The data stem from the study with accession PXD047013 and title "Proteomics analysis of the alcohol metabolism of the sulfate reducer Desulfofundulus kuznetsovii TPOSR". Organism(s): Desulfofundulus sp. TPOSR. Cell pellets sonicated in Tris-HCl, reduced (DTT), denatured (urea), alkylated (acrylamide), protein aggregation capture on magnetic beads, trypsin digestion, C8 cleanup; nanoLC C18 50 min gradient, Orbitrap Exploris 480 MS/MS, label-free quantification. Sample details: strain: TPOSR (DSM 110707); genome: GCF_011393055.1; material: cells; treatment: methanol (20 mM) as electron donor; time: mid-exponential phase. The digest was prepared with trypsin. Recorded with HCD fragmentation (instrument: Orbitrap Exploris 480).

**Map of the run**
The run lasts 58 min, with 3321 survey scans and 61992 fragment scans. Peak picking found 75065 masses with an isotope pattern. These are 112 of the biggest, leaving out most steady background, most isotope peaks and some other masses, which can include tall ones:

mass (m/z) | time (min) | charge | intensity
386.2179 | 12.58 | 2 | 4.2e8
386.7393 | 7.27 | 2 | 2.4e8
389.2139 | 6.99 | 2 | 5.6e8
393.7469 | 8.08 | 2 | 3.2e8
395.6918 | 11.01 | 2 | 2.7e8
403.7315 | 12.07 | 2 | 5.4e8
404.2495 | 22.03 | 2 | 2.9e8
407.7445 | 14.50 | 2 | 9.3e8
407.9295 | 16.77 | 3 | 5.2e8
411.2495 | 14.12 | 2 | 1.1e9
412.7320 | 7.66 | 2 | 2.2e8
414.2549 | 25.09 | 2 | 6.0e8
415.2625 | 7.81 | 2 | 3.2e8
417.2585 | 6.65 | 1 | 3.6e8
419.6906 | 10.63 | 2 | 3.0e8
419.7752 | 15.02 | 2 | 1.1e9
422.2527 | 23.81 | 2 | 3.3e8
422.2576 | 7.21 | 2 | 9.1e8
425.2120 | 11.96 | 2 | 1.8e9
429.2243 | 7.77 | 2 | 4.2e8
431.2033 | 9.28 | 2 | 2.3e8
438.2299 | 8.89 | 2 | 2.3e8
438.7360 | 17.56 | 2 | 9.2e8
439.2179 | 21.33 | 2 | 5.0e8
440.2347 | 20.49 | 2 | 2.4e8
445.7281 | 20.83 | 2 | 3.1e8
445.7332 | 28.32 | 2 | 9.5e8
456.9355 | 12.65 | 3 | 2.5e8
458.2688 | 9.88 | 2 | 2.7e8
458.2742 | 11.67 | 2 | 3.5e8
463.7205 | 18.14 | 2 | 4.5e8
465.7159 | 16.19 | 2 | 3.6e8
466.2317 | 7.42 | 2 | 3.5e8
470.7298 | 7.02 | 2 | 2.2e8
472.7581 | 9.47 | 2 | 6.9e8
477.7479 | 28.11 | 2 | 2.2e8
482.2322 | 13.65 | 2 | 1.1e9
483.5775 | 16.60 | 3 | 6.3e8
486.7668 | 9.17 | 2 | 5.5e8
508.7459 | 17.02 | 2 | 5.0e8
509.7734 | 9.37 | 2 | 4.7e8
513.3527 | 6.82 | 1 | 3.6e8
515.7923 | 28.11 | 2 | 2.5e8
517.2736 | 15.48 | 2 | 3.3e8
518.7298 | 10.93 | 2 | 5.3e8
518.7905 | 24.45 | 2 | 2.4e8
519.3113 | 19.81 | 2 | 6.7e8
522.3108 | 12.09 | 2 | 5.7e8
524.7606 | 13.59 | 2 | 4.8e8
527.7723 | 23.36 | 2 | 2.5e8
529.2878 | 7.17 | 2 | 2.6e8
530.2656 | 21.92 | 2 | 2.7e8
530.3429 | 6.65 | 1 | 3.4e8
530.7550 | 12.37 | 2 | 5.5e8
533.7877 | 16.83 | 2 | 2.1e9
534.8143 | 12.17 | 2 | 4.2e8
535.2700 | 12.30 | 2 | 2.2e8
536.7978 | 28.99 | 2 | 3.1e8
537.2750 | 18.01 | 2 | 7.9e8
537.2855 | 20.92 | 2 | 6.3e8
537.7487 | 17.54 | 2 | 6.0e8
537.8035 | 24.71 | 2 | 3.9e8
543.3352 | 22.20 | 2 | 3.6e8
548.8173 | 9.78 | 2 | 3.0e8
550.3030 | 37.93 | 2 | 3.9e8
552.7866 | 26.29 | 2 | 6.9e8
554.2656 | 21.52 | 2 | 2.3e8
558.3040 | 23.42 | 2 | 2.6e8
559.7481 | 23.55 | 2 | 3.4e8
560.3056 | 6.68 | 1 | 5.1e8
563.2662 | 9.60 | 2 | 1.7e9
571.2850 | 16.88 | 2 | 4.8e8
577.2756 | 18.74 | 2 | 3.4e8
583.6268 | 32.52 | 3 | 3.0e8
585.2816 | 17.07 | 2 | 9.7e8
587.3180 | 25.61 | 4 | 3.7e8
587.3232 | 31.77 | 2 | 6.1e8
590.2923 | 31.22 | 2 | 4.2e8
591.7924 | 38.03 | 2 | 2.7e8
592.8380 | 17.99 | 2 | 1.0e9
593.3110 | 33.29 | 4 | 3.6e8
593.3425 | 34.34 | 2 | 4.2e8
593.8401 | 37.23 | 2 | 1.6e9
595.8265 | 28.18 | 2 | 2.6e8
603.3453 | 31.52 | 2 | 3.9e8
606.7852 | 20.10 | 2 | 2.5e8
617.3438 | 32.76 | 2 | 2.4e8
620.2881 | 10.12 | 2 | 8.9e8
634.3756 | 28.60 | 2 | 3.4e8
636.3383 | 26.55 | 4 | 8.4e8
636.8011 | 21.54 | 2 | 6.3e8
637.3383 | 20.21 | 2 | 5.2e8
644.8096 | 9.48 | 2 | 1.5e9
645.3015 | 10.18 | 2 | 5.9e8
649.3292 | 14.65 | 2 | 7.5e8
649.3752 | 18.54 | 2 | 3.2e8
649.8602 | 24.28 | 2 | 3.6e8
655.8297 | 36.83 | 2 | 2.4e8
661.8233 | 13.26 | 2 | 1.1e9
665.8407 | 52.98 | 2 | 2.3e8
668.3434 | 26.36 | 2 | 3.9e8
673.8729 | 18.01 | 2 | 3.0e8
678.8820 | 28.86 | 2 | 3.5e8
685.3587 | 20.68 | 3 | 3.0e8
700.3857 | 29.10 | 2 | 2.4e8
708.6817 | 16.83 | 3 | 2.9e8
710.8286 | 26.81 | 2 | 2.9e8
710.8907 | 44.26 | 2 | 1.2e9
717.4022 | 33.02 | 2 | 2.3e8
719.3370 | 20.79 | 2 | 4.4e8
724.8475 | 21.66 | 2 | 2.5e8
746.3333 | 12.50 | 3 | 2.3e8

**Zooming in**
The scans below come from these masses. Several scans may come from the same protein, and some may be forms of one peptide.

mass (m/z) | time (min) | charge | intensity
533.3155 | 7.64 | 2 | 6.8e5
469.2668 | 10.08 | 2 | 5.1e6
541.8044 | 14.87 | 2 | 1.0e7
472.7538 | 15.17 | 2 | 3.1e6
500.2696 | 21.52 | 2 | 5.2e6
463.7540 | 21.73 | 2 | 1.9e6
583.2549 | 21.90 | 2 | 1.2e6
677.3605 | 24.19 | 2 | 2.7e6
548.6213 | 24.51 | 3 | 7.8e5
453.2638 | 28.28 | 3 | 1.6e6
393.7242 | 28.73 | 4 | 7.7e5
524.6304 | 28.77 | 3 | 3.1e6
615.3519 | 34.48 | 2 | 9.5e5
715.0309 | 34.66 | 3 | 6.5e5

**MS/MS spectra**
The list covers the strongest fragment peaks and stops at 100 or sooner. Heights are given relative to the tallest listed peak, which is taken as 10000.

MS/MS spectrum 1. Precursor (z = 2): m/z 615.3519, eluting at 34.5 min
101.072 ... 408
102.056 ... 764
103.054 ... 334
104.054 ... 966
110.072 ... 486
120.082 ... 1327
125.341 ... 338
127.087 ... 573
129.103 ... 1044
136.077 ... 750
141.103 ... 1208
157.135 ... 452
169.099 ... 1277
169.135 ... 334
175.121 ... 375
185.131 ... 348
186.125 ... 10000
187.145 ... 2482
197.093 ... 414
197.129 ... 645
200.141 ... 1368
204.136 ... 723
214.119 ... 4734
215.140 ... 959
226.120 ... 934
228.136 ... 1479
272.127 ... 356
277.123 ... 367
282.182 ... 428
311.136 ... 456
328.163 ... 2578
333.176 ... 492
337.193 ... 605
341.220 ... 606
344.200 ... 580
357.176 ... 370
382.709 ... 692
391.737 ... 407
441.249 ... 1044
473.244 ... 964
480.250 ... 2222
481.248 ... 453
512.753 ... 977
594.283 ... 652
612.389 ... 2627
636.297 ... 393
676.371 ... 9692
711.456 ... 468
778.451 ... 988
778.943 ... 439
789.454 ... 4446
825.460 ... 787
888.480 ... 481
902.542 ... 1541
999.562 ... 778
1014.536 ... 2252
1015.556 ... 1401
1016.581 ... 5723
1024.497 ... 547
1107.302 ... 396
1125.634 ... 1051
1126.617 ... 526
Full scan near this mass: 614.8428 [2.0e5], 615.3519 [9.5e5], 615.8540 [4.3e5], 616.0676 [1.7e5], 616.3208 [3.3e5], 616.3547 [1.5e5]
Putative IDs:
1. NVNILPVFEGK, very strong, 99%
Explained peaks: 204.136 = y2; 333.176 = y3; 480.250 = y4; 676.371 = y6; 789.454 = y7; 902.542 = y8; 1016.581 = y9; 214.119 = b2; 328.163 = b3; 441.249 = b4; 129.103 = y1-H2O; 999.562 = y9-NH3; 197.093 = b2-NH3; 311.136 = b3-NH3; 186.125 = a2; 169.135 = int(PV-CO); 197.129 = int(PV); 200.141 = int(NI-CO); 228.136 = int(NI); 341.220 = int(NIL); 344.200 = int(PVF); 473.244 = int(PVFE); 102.056 = immonium E; 120.082 = immonium F

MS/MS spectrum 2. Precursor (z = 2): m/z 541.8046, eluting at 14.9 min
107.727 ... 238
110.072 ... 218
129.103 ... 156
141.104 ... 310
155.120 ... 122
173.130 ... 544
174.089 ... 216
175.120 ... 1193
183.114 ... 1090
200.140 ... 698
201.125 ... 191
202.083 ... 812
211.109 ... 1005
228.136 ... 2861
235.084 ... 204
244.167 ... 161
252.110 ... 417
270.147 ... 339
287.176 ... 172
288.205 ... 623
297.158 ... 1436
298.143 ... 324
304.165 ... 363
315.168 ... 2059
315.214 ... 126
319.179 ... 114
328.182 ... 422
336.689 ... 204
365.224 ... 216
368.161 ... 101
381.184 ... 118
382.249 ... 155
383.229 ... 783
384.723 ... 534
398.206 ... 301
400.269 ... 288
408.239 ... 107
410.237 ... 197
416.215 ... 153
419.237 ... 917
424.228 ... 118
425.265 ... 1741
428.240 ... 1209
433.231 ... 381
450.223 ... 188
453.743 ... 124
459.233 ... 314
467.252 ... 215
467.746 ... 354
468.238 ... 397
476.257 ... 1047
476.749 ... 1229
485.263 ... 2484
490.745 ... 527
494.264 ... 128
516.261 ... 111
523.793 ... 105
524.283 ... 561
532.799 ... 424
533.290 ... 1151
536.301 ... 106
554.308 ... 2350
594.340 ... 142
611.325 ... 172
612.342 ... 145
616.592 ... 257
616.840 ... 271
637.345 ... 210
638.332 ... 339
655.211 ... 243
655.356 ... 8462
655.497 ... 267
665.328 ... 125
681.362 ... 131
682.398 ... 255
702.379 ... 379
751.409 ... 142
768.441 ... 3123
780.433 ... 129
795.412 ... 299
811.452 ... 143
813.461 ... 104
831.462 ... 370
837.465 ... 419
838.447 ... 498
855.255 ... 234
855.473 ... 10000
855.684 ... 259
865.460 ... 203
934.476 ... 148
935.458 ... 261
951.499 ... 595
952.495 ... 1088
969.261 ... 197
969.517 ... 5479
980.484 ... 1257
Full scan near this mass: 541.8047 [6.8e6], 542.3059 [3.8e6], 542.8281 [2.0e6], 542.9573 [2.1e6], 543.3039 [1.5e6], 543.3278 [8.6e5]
Putative IDs:
1. INSLTEHLR, very strong, 99%
Explained peaks: 175.120 = y1; 288.205 = y2; 425.265 = y3; 554.308 = y4; 655.356 = y5; 328.182 = y5++; 768.441 = y6; 384.723 = y6++; 855.473 = y7; 428.240 = y7++; 969.517 = y8; 485.263 = y8++; 228.136 = b2; 315.168 = b3; 398.206 = b7++; 408.239 = y3-NH3; 536.301 = y4-H2O; 637.345 = y5-H2O; 638.332 = y5-NH3; 319.179 = y5-H2O++; 751.409 = y6-NH3; 837.465 = y7-H2O; 838.447 = y7-NH3; 419.237 = y7-H2O++; 951.499 = y8-H2O; 952.495 = y8-NH3; 476.257 = y8-H2O++; 476.749 = y8-NH3++; 211.109 = b2-NH3; 297.158 = b3-H2O; 298.143 = b3-NH3; 200.140 = a2; 287.176 = a3; 532.799 = parent-H2O++; 533.290 = parent-NH3++; 173.130 = int(SL-CO); 174.089 = int(NS-CO); 183.114 = int(SL-H2O); 201.125 = int(SL); 202.083 = int(NS); 368.161 = int(TEH); 416.215 = int(NSLT); 110.072 = immonium H

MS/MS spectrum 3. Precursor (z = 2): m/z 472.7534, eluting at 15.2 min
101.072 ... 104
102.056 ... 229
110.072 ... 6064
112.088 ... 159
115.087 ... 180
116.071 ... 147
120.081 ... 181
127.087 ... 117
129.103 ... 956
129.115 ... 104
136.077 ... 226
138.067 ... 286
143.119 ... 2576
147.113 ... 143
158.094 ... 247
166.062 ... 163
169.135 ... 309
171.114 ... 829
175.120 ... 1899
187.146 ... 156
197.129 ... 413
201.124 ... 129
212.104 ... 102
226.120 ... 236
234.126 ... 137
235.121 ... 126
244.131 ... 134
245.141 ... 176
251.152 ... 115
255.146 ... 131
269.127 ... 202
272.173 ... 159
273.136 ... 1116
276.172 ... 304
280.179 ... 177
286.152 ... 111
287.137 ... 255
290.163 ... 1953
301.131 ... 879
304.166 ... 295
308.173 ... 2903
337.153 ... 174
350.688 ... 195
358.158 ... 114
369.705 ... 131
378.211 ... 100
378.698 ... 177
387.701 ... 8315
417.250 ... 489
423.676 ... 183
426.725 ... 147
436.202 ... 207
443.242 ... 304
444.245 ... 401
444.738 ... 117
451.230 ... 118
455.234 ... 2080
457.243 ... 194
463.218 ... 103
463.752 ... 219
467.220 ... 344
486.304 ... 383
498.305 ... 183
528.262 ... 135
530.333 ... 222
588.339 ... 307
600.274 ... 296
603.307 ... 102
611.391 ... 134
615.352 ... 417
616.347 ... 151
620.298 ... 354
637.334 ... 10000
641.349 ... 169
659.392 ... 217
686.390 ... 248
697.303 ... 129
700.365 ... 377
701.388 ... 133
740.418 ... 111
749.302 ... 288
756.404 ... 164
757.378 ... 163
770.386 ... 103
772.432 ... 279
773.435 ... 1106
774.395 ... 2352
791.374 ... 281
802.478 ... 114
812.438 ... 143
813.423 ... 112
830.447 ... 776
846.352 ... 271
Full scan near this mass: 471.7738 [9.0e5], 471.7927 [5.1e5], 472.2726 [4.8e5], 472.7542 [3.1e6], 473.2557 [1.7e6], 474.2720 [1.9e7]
Putative IDs:
1. GLHYGLER, very strong, 99%
Explained peaks: 175.120 = y1; 304.166 = y2; 417.250 = y3; 637.334 = y5; 774.395 = y6; 387.701 = y6++; 444.245 = y7++; 171.114 = b2; 308.173 = b3; 528.262 = b5; 641.349 = b6; 770.386 = b7; 158.094 = y1-NH3; 286.152 = y2-H2O; 287.137 = y2-NH3; 457.243 = y4-NH3; 620.298 = y5-NH3; 757.378 = y6-NH3; 378.698 = y6-H2O++; 290.163 = b3-H2O; 143.119 = a2; 280.179 = a3; 463.752 = parent-H2O++; 251.152 = int(LH); 273.136 = int(HY-CO); 301.131 = int(HY); 102.056 = immonium E; 110.072 = immonium H; 112.088 = immonium R-NH3; 129.115 = immonium R; 136.077 = immonium Y

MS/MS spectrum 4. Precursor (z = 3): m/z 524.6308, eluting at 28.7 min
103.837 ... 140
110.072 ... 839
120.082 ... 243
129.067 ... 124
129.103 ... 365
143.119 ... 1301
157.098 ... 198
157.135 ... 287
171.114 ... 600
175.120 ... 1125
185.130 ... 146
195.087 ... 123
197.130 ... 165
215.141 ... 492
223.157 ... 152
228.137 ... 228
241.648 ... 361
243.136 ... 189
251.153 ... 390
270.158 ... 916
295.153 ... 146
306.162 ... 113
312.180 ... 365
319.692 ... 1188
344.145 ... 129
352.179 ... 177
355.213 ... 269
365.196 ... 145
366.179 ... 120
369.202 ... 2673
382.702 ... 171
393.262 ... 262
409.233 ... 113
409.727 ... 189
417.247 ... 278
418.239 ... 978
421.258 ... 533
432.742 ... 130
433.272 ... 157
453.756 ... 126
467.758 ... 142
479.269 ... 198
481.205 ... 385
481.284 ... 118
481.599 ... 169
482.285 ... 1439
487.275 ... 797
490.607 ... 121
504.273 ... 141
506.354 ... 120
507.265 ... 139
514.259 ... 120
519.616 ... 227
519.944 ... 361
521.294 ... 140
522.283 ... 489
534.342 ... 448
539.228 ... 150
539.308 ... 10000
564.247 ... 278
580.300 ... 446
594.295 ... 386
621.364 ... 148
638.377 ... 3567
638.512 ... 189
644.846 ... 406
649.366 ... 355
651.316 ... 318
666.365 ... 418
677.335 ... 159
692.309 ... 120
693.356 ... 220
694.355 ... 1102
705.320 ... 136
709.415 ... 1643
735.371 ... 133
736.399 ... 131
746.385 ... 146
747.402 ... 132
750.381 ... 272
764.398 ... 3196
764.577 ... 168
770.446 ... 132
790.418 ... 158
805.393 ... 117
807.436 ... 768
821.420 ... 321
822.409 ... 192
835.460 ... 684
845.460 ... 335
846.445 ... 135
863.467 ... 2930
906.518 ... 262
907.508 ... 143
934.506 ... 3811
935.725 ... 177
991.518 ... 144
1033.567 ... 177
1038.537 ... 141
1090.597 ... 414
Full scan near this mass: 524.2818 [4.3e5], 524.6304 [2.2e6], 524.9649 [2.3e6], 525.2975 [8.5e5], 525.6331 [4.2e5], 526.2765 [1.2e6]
Putative IDs:
1. GLLHLDDVAVGLGHR, very strong, 99%
Explained peaks: 175.120 = y1; 312.180 = y2; 369.202 = y3; 482.285 = y4; 241.648 = y4++; 539.308 = y5; 270.158 = y5++; 638.377 = y6; 319.692 = y6++; 709.415 = y7; 355.213 = y7++; 1038.537 = y10; 644.846 = y12++; 171.114 = b2; 421.258 = b4; 534.342 = b5; 649.366 = b6; 764.398 = b7; 382.702 = b7++; 863.467 = b8; 934.506 = b9; 467.758 = b9++; 1033.567 = b10; 1090.597 = b11; 295.153 = y2-NH3; 352.179 = y3-NH3; 522.283 = y5-NH3; 746.385 = b7-H2O; 845.460 = b8-H2O; 143.119 = a2; 393.262 = a4; 736.399 = a7; 129.103 = int(VG-CO); 157.098 = int(VG); 195.087 = int(GH); 223.157 = int(LH-CO); 228.137 = int(AVG); 251.153 = int(LH); 344.145 = int(LDD); 365.196 = int(GLGH); 366.179 = int(HLD); 481.205 = int(HLDD); 110.072 = immonium H

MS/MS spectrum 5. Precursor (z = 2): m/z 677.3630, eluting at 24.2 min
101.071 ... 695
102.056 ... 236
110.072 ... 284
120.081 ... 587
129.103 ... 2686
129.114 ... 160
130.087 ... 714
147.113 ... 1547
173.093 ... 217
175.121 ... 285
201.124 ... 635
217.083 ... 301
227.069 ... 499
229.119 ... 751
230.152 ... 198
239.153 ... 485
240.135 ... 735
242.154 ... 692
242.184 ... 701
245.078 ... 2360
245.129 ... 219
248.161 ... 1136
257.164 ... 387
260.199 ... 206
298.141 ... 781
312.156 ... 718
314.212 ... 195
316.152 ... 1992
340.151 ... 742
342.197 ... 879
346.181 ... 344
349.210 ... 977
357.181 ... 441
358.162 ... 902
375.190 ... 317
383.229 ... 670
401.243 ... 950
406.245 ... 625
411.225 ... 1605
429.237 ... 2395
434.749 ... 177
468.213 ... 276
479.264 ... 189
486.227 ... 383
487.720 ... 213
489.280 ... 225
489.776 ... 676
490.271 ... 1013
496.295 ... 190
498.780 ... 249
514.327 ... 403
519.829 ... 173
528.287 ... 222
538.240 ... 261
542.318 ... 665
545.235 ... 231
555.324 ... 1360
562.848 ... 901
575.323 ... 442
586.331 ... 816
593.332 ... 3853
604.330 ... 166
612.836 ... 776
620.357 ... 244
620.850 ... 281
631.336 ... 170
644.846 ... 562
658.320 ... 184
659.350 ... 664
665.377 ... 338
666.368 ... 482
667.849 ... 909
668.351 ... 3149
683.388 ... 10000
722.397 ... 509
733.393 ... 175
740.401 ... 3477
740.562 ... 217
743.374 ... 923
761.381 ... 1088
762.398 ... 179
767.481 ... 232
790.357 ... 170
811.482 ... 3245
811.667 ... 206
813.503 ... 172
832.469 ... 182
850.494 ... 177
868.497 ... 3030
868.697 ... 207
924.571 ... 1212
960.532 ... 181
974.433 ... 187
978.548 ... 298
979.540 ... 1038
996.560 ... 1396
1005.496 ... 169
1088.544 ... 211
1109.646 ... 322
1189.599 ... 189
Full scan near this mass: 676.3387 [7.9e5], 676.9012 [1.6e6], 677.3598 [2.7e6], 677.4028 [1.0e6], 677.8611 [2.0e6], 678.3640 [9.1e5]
Putative IDs:
1. EDIQKFPFTTK, very strong, 99%
Explained peaks: 147.113 = y1; 248.161 = y2; 349.210 = y3; 593.332 = y5; 740.401 = y6; 868.497 = y7; 434.749 = y7++; 996.560 = y8; 498.780 = y8++; 1109.646 = y9; 555.324 = y9++; 612.836 = y10++; 245.078 = b2; 358.162 = b3; 486.227 = b4; 761.381 = b6; 1005.496 = b8; 129.103 = y1-H2O; 130.087 = y1-NH3; 230.152 = y2-H2O; 575.323 = y5-H2O; 722.397 = y6-H2O; 850.494 = y7-H2O; 978.548 = y8-H2O; 979.540 = y8-NH3; 489.776 = y8-H2O++; 490.271 = y8-NH3++; 604.330 = y10-NH3++; 227.069 = b2-H2O; 340.151 = b3-H2O; 468.213 = b4-H2O; 743.374 = b6-H2O; 1088.544 = b9-H2O; 1189.599 = b10-H2O; 102.056 = a1; 217.083 = a2; 733.393 = a6; 668.351 = parent-H2O++; 201.124 = int(DI-CO); 229.119 = int(DI); 245.129 = int(FP); 257.164 = int(QK); 346.181 = int(PFT); 357.181 = int(DIQ); 101.071 = immonium Q; 120.081 = immonium F

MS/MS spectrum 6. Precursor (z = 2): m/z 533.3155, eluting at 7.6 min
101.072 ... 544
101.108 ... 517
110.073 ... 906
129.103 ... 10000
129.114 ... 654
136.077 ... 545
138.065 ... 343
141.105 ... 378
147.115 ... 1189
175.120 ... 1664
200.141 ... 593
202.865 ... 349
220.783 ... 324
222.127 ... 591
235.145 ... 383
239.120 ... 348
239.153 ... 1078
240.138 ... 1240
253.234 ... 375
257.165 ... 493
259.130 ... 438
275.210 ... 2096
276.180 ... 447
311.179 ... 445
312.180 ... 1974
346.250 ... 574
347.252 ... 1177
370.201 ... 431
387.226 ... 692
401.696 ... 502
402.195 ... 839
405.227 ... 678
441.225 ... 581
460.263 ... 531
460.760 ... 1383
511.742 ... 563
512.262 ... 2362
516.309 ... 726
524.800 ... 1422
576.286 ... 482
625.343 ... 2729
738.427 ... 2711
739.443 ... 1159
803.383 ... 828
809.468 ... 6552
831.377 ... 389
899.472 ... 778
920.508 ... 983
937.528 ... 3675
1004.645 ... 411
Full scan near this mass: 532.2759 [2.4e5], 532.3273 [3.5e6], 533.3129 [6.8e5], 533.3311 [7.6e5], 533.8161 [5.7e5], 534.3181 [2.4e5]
Putative IDs:
1. KQALIAEHR, very strong, 99%
Explained peaks: 175.120 = y1; 312.180 = y2; 441.225 = y3; 512.262 = y4; 625.343 = y5; 738.427 = y6; 809.468 = y7; 937.528 = y8; 257.165 = b2; 920.508 = y8-NH3; 460.263 = y8-H2O++; 460.760 = y8-NH3++; 239.153 = b2-H2O; 240.138 = b2-NH3; 311.179 = b3-NH3; 101.108 = a1; 524.800 = parent-NH3++; 101.072 = immonium Q; 110.073 = immonium H; 129.114 = immonium R

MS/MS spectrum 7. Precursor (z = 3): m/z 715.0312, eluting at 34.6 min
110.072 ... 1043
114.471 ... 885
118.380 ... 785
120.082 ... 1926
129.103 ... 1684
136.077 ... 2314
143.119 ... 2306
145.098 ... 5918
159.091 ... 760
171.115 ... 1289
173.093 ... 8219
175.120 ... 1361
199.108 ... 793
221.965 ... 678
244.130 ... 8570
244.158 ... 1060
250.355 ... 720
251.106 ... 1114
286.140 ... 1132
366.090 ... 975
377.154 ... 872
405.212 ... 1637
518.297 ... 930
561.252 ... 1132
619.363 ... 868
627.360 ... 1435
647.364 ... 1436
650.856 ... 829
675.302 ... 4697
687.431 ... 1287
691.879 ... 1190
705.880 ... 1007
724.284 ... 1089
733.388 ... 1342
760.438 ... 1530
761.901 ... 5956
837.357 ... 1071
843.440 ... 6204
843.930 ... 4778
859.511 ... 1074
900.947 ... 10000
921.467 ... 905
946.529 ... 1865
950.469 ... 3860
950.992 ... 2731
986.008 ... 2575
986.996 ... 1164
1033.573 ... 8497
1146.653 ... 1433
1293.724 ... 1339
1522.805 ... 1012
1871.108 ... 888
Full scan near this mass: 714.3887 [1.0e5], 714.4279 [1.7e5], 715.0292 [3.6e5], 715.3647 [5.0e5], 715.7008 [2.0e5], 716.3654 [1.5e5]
Putative IDs:
1. TAAVDYGGDFISSVNKITER, very strong, 99%
Explained peaks: 175.120 = y1; 405.212 = y3; 518.297 = y4; 760.438 = y6; 859.511 = y7; 946.529 = y8; 1033.573 = y9; 1146.653 = y10; 1293.724 = y11; 647.364 = y11++; 733.388 = y13++; 1522.805 = y14; 761.901 = y14++; 843.440 = y15++; 900.947 = y16++; 950.469 = y17++; 986.008 = y18++; 173.093 = b2; 244.130 = b3; 145.098 = a2; 143.119 = int(AV-CO); 171.115 = int(AV); 286.140 = int(AVD); 120.082 = immonium F; 136.077 = immonium Y

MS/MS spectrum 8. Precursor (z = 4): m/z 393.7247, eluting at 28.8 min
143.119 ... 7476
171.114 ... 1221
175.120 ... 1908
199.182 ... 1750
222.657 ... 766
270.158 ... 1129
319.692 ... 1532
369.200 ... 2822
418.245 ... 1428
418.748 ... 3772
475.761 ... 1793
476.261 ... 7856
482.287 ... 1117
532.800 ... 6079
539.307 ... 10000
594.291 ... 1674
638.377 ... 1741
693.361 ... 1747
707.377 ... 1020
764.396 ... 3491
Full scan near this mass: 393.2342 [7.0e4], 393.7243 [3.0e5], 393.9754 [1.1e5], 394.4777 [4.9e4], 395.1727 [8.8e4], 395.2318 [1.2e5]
Same neutral mass as scan 4, at another charge and at about the same time. The peaks in common include scan 4's b7, y1, y3, y4, y5, y5++, y6 and y6++.
Putative IDs:
1. GLLHLDDVAVGLGHR, very strong, 99%
Explained peaks: 175.120 = y1; 369.200 = y3; 482.287 = y4; 539.307 = y5; 270.158 = y5++; 638.377 = y6; 319.692 = y6++; 171.114 = b2; 764.396 = b7; 143.119 = a2

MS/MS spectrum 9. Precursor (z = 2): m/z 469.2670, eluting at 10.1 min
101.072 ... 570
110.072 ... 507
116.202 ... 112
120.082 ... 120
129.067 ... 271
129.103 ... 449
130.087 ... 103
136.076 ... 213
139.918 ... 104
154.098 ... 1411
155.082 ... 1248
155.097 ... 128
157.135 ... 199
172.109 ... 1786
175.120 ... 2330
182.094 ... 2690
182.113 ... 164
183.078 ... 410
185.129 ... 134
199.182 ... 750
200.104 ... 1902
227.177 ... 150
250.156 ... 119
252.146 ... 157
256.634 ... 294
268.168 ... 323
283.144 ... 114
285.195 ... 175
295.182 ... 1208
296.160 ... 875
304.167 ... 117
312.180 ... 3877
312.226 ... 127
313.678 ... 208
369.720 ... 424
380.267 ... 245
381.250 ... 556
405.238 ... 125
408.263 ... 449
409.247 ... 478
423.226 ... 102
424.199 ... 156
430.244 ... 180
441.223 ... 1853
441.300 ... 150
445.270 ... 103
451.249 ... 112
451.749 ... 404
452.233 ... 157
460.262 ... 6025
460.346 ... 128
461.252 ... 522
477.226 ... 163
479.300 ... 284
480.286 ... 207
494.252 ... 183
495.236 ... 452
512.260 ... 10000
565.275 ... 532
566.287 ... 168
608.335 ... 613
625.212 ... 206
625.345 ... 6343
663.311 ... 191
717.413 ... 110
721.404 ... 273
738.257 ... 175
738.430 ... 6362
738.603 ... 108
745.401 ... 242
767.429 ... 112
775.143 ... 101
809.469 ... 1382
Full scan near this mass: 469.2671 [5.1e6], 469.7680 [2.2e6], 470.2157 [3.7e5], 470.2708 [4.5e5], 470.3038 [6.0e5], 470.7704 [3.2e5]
Relative to scan 6, this peptide measures about 128.10 Da lighter. Recurring here: scan 6's y1, y2, y3, y4, y5, y6 and y7.
Putative IDs:
1. QALIAEHR, very strong, 99%
Explained peaks: 175.120 = y1; 312.180 = y2; 441.223 = y3; 512.260 = y4; 256.634 = y4++; 625.345 = y5; 738.430 = y6; 369.720 = y6++; 809.469 = y7; 405.238 = y7++; 200.104 = b2; 424.199 = y3-NH3; 494.252 = y4-H2O; 495.236 = y4-NH3; 721.404 = y6-NH3; 182.094 = b2-H2O; 183.078 = b2-NH3; 295.182 = b3-H2O; 296.160 = b3-NH3; 408.263 = b4-H2O; 409.247 = b4-NH3; 479.300 = b5-H2O; 480.286 = b5-NH3; 745.401 = b7-H2O; 101.072 = a1; 172.109 = a2; 285.195 = a3; 460.262 = parent-H2O++; 157.135 = int(AL-CO); 185.129 = int(AL); 199.182 = int(LI-CO); 227.177 = int(LI); 110.072 = immonium H

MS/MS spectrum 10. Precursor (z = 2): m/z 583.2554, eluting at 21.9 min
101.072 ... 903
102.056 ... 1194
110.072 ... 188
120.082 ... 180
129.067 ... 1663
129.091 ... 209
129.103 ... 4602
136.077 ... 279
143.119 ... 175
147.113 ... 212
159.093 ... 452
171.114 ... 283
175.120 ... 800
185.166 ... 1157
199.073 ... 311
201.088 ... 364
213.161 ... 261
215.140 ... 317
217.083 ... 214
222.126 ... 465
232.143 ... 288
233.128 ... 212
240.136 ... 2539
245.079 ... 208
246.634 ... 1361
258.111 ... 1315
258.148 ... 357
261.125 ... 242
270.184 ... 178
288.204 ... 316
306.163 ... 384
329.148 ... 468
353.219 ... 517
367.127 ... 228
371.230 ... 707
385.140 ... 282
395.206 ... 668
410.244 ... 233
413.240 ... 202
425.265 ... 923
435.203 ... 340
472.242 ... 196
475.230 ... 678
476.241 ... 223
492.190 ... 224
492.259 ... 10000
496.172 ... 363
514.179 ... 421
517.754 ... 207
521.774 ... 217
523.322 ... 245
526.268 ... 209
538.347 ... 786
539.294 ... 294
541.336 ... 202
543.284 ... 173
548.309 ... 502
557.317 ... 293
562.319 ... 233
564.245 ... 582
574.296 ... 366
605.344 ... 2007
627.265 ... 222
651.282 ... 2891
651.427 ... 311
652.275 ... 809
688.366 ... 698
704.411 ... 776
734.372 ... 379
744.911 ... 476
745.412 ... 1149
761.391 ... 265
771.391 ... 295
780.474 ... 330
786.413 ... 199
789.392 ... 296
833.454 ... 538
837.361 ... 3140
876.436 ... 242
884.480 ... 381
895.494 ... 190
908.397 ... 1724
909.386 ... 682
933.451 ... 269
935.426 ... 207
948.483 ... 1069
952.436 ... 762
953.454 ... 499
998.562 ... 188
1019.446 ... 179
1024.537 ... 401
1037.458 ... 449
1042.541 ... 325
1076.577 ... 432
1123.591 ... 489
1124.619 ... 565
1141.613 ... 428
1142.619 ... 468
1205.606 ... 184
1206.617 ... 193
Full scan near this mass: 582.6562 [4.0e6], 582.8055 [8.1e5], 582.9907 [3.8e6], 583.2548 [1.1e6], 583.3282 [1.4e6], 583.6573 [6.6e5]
Putative IDs:
1. GAEAWSEEMR, very strong, 99%
Explained peaks: 175.120 = y1; 306.163 = y2; 435.203 = y3; 564.245 = y4; 651.282 = y5; 837.361 = y6; 908.397 = y7; 129.067 = b2; 258.111 = b3; 329.148 = b4; 101.072 = a2; 102.056 = immonium E; 159.093 = immonium W

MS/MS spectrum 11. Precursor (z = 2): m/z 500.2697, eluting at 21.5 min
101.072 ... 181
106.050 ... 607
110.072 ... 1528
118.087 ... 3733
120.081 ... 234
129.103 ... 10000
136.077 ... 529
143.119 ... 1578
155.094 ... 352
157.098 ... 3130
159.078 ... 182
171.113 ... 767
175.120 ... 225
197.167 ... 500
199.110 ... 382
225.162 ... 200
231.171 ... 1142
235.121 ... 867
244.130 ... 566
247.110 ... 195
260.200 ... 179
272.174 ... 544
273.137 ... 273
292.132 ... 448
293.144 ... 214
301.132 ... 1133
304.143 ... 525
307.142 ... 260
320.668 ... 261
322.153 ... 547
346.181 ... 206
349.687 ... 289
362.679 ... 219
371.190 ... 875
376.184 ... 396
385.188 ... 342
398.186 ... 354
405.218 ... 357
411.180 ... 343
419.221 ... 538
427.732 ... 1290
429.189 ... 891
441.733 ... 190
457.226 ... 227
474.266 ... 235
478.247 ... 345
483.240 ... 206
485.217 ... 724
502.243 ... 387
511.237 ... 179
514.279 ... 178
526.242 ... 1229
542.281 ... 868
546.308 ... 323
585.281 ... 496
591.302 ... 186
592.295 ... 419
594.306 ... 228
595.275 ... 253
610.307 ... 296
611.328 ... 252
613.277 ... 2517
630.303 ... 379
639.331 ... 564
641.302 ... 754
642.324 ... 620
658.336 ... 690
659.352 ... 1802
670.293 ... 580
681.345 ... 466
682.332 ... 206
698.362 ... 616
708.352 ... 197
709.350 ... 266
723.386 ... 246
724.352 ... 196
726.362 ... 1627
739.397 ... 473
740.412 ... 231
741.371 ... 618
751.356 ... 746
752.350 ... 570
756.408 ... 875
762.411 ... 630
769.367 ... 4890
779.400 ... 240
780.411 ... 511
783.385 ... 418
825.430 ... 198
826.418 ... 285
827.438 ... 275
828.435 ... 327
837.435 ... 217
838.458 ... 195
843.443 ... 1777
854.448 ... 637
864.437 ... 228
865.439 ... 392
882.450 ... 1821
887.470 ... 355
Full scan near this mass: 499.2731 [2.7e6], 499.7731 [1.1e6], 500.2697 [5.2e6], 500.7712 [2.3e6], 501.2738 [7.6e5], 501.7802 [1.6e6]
Putative IDs:
1. GVSPHYQIV, very strong, 99%
Explained peaks: 118.087 = y1; 231.171 = y2; 659.352 = y5; 756.408 = y6; 843.443 = y7; 157.098 = b2; 244.130 = b3; 478.247 = b5; 641.302 = b6; 769.367 = b7; 385.188 = b7++; 882.450 = b8; 441.733 = b8++; 642.324 = y5-NH3; 825.430 = y7-H2O; 826.418 = y7-NH3; 751.356 = b7-H2O; 752.350 = b7-NH3; 376.184 = b7-H2O++; 864.437 = b8-H2O; 129.103 = a2; 741.371 = a7; 235.121 = int(PH); 273.137 = int(HY-CO); 292.132 = int(YQ); 301.132 = int(HY); 304.143 = int(SPH-H2O); 322.153 = int(SPH); 398.186 = int(PHY); 405.218 = int(YQI); 429.189 = int(HYQ); 485.217 = int(SPHY); 526.242 = int(PHYQ); 639.331 = int(PHYQI); 101.072 = immonium Q; 110.072 = immonium H; 136.077 = immonium Y

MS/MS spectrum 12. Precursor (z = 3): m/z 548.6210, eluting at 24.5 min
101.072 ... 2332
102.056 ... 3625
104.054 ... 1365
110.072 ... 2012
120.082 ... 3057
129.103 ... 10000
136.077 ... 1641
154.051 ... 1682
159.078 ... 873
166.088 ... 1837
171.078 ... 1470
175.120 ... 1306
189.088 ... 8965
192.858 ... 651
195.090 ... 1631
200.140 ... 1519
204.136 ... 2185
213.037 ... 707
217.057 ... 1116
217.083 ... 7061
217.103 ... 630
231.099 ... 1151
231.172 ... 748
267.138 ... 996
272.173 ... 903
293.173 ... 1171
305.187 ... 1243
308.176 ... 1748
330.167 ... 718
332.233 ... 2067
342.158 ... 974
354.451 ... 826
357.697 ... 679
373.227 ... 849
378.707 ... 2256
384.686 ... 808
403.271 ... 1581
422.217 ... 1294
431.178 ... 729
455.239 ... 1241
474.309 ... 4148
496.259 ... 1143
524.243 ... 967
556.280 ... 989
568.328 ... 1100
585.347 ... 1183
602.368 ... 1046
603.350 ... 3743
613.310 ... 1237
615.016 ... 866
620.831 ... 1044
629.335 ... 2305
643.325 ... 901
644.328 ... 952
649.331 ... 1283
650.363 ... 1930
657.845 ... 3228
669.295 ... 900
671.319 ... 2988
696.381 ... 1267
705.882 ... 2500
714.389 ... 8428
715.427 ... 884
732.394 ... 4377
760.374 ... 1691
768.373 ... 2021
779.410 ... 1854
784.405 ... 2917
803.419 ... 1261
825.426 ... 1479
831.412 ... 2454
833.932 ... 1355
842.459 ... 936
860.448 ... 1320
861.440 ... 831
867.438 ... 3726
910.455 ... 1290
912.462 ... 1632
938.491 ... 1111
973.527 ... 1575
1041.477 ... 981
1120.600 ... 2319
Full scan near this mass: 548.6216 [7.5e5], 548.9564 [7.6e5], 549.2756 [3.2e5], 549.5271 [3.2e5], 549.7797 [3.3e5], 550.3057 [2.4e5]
Putative IDs:
1. SELGHFLQEEAAKGK, very strong, 99%
Explained peaks: 204.136 = y2; 332.233 = y3; 403.271 = y4; 474.309 = y5; 603.350 = y6; 732.394 = y7; 860.448 = y8; 973.527 = y9; 1120.600 = y10; 629.335 = y11++; 657.845 = y12++; 714.389 = y13++; 217.083 = b2; 330.167 = b3; 524.243 = b5; 671.319 = b6; 784.405 = b7; 912.462 = b8; 129.103 = y1-H2O; 585.347 = y6-H2O; 293.173 = y6-H2O++; 357.697 = y7-H2O++; 422.217 = y8-NH3++; 620.831 = y11-NH3++; 649.331 = y12-NH3++; 705.882 = y13-NH3++; 189.088 = a2; 643.325 = a6; 195.090 = int(GH); 200.140 = int(AK); 308.176 = int(LGH); 342.158 = int(GHF); 455.239 = int(LGHF); 101.072 = immonium Q; 102.056 = immonium E; 110.072 = immonium H; 120.082 = immonium F

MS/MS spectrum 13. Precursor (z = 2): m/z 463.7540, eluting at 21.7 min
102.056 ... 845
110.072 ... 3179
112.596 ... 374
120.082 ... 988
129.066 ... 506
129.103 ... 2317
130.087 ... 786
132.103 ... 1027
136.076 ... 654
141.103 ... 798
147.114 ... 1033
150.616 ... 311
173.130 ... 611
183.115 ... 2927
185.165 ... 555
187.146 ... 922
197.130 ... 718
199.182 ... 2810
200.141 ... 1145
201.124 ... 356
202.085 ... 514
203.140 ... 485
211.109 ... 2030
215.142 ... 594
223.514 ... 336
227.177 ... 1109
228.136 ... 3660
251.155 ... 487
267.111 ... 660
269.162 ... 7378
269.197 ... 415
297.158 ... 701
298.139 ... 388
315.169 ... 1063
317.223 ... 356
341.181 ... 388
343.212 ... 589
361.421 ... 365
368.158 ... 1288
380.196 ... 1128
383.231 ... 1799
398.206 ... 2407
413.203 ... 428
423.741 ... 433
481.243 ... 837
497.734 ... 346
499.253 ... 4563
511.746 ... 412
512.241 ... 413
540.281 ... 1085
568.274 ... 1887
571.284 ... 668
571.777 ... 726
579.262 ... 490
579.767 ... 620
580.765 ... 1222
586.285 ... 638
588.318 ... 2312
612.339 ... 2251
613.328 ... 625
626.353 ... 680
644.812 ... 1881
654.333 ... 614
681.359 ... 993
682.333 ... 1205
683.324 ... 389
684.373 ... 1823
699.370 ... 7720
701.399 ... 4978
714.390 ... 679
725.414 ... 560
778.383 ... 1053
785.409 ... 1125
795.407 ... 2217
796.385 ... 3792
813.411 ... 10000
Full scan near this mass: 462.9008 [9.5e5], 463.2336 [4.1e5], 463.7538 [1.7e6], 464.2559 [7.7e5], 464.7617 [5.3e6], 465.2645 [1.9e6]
Relative to scan 2, the neutral mass is about 156.10 Da lighter. The peaks in common include scan 2's b2 and b3. Shifted by that mass: scan 2's y2 to 132.103 (y1 here), y3 to 269.162 (y2 here), y4 to 398.206 (y3 here), y5 to 499.253 (y4 here), y6 to 612.339 (y5 here).
Putative IDs:
1. INSLTEHL, very strong, 99%
Explained peaks: 132.103 = y1; 269.162 = y2; 398.206 = y3; 499.253 = y4; 612.339 = y5; 699.370 = y6; 813.411 = y7; 228.136 = b2; 315.169 = b3; 795.407 = b7; 380.196 = y3-H2O; 481.243 = y4-H2O; 681.359 = y6-H2O; 341.181 = y6-H2O++; 796.385 = y7-NH3; 211.109 = b2-NH3; 297.158 = b3-H2O; 298.139 = b3-NH3; 778.383 = b7-NH3; 200.141 = a2; 173.130 = int(SL-CO); 183.115 = int(SL-H2O); 187.146 = int(LT-CO); 197.130 = int(LT-H2O); 201.124 = int(SL); 202.085 = int(NS); 215.142 = int(LT); 267.111 = int(EH); 368.158 = int(TEH); 102.056 = immonium E; 110.072 = immonium H

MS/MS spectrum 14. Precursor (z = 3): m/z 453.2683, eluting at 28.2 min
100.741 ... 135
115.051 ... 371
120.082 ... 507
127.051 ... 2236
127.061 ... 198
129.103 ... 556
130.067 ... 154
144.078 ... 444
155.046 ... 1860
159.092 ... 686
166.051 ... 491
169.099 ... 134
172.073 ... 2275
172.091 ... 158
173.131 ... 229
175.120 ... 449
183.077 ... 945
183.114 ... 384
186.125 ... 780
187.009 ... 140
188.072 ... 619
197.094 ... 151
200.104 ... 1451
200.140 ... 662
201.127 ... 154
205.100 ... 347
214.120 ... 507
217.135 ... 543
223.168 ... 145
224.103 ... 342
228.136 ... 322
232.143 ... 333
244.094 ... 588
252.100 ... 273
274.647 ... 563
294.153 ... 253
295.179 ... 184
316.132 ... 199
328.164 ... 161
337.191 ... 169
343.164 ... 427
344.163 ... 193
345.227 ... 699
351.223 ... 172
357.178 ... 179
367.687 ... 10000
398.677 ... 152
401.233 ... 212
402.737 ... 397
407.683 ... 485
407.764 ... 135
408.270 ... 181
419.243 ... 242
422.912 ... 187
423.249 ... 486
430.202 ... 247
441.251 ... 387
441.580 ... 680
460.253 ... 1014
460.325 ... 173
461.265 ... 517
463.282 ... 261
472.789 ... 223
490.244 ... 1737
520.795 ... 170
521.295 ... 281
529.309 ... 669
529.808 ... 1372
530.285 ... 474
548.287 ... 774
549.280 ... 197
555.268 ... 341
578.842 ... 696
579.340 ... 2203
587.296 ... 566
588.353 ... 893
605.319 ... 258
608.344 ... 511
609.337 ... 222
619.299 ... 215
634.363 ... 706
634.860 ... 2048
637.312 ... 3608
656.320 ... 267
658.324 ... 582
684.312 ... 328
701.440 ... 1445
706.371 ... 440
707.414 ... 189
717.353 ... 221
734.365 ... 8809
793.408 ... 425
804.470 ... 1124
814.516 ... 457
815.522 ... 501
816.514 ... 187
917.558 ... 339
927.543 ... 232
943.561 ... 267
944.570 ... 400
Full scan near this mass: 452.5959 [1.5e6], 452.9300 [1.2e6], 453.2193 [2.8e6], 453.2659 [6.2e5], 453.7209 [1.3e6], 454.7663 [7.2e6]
Compared with scan 1, the neutral mass is about 128.09 Da heavier. Recurring here: scan 1's b2, b3 and b4. Shifted by that mass: that scan's y4 to 608.344 (y5 here), y6 to 804.470 (y7 here), y7 to 917.558 (y8 here).
Putative IDs:
1. NVNILPVFEGKK, strong, 90%
Explained peaks: 608.344 = y5; 707.414 = y6; 804.470 = y7; 402.737 = y7++; 917.558 = y8; 214.120 = b2; 328.164 = b3; 441.251 = b4; 129.103 = y1-H2O; 197.094 = b2-NH3; 634.363 = b6-NH3; 186.125 = a2; 120.082 = immonium F
Probable co-eluting peptide: AQVNEILKDIGR/3 at m/z 452.60, with 175.120 = y1; 200.104 = b2; 232.143 = y2; 345.227 = y3; 460.253 = y4; 588.353 = y5; 701.440 = y6; 814.516 = y7; 943.561 = y8

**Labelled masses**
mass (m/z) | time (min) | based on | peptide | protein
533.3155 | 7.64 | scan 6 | KQALIAEHR | rpsO
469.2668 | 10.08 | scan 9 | QALIAEHR | rpsO
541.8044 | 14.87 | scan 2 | INSLTEHLR | rpsO
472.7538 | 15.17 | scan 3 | GLHYGLER | Phenylacetate-coenzyme A ligase (A0A1M6KAR2)
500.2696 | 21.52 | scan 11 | GVSPHYQIV | Phenylacetate-coenzyme A ligase (A0A1M6KAR2)
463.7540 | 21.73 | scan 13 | INSLTEHL | rpsO
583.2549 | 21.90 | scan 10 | GAEAWSEEMR | Phenylacetate-coenzyme A ligase (A0A1M6KAR2)
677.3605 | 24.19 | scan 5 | EDIQKFPFTTK | Phenylacetate-coenzyme A ligase (A0A1M6KAR2)
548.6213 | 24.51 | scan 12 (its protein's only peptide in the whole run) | SELGHFLQEEAAKGK | ATP-binding cassette domain-containing protein (A0A6N7IPS9) (rests on one peptide)
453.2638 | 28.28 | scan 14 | NVNILPVFEGKK | CBS domain-containing protein (A0A6N7IP02)
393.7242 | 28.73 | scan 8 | GLLHLDDVAVGLGHR | Hut operon positive regulatory protein (A0A1M6HG62)
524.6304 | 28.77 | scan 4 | GLLHLDDVAVGLGHR | Hut operon positive regulatory protein (A0A1M6HG62)
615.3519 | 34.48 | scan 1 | NVNILPVFEGK | CBS domain-containing protein (A0A6N7IP02)
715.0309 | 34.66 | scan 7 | TAAVDYGGDFISSVNKITER | Hut operon positive regulatory protein (A0A1M6HG62)

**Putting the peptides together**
- Scans 1 and 14: 2 peptides of CBS domain-containing protein (GFC01_05450, A0A6N7IP02, Desulfofundulus thermobenzoicus). These scans cover residues 137-148 of its 167 residues.
- Scans 2, 6, 9 and 13: 4 peptides of Small ribosomal subunit protein uS15 (rpsO, A0A1M6B5L7, Desulfofundulus thermosubterraneus). These scans cover residues 8-16 and 36-44 of its 89 residues.
- Scans 3, 5, 10 and 11: 4 peptides of Phenylacetate-coenzyme A ligase (SAMN02745219_02829, A0A1M6KAR2, Desulfofundulus thermosubterraneus). These scans cover residues 55-65, 143-150, 210-219 and 351-359 of its 434 residues.
- Scans 4, 7 and 8: 2 peptides of Hut operon positive regulatory protein (SAMN02745219_02006, A0A1M6HG62, Desulfofundulus thermosubterraneus). These scans cover residues 39-58 and 121-135 of its 139 residues.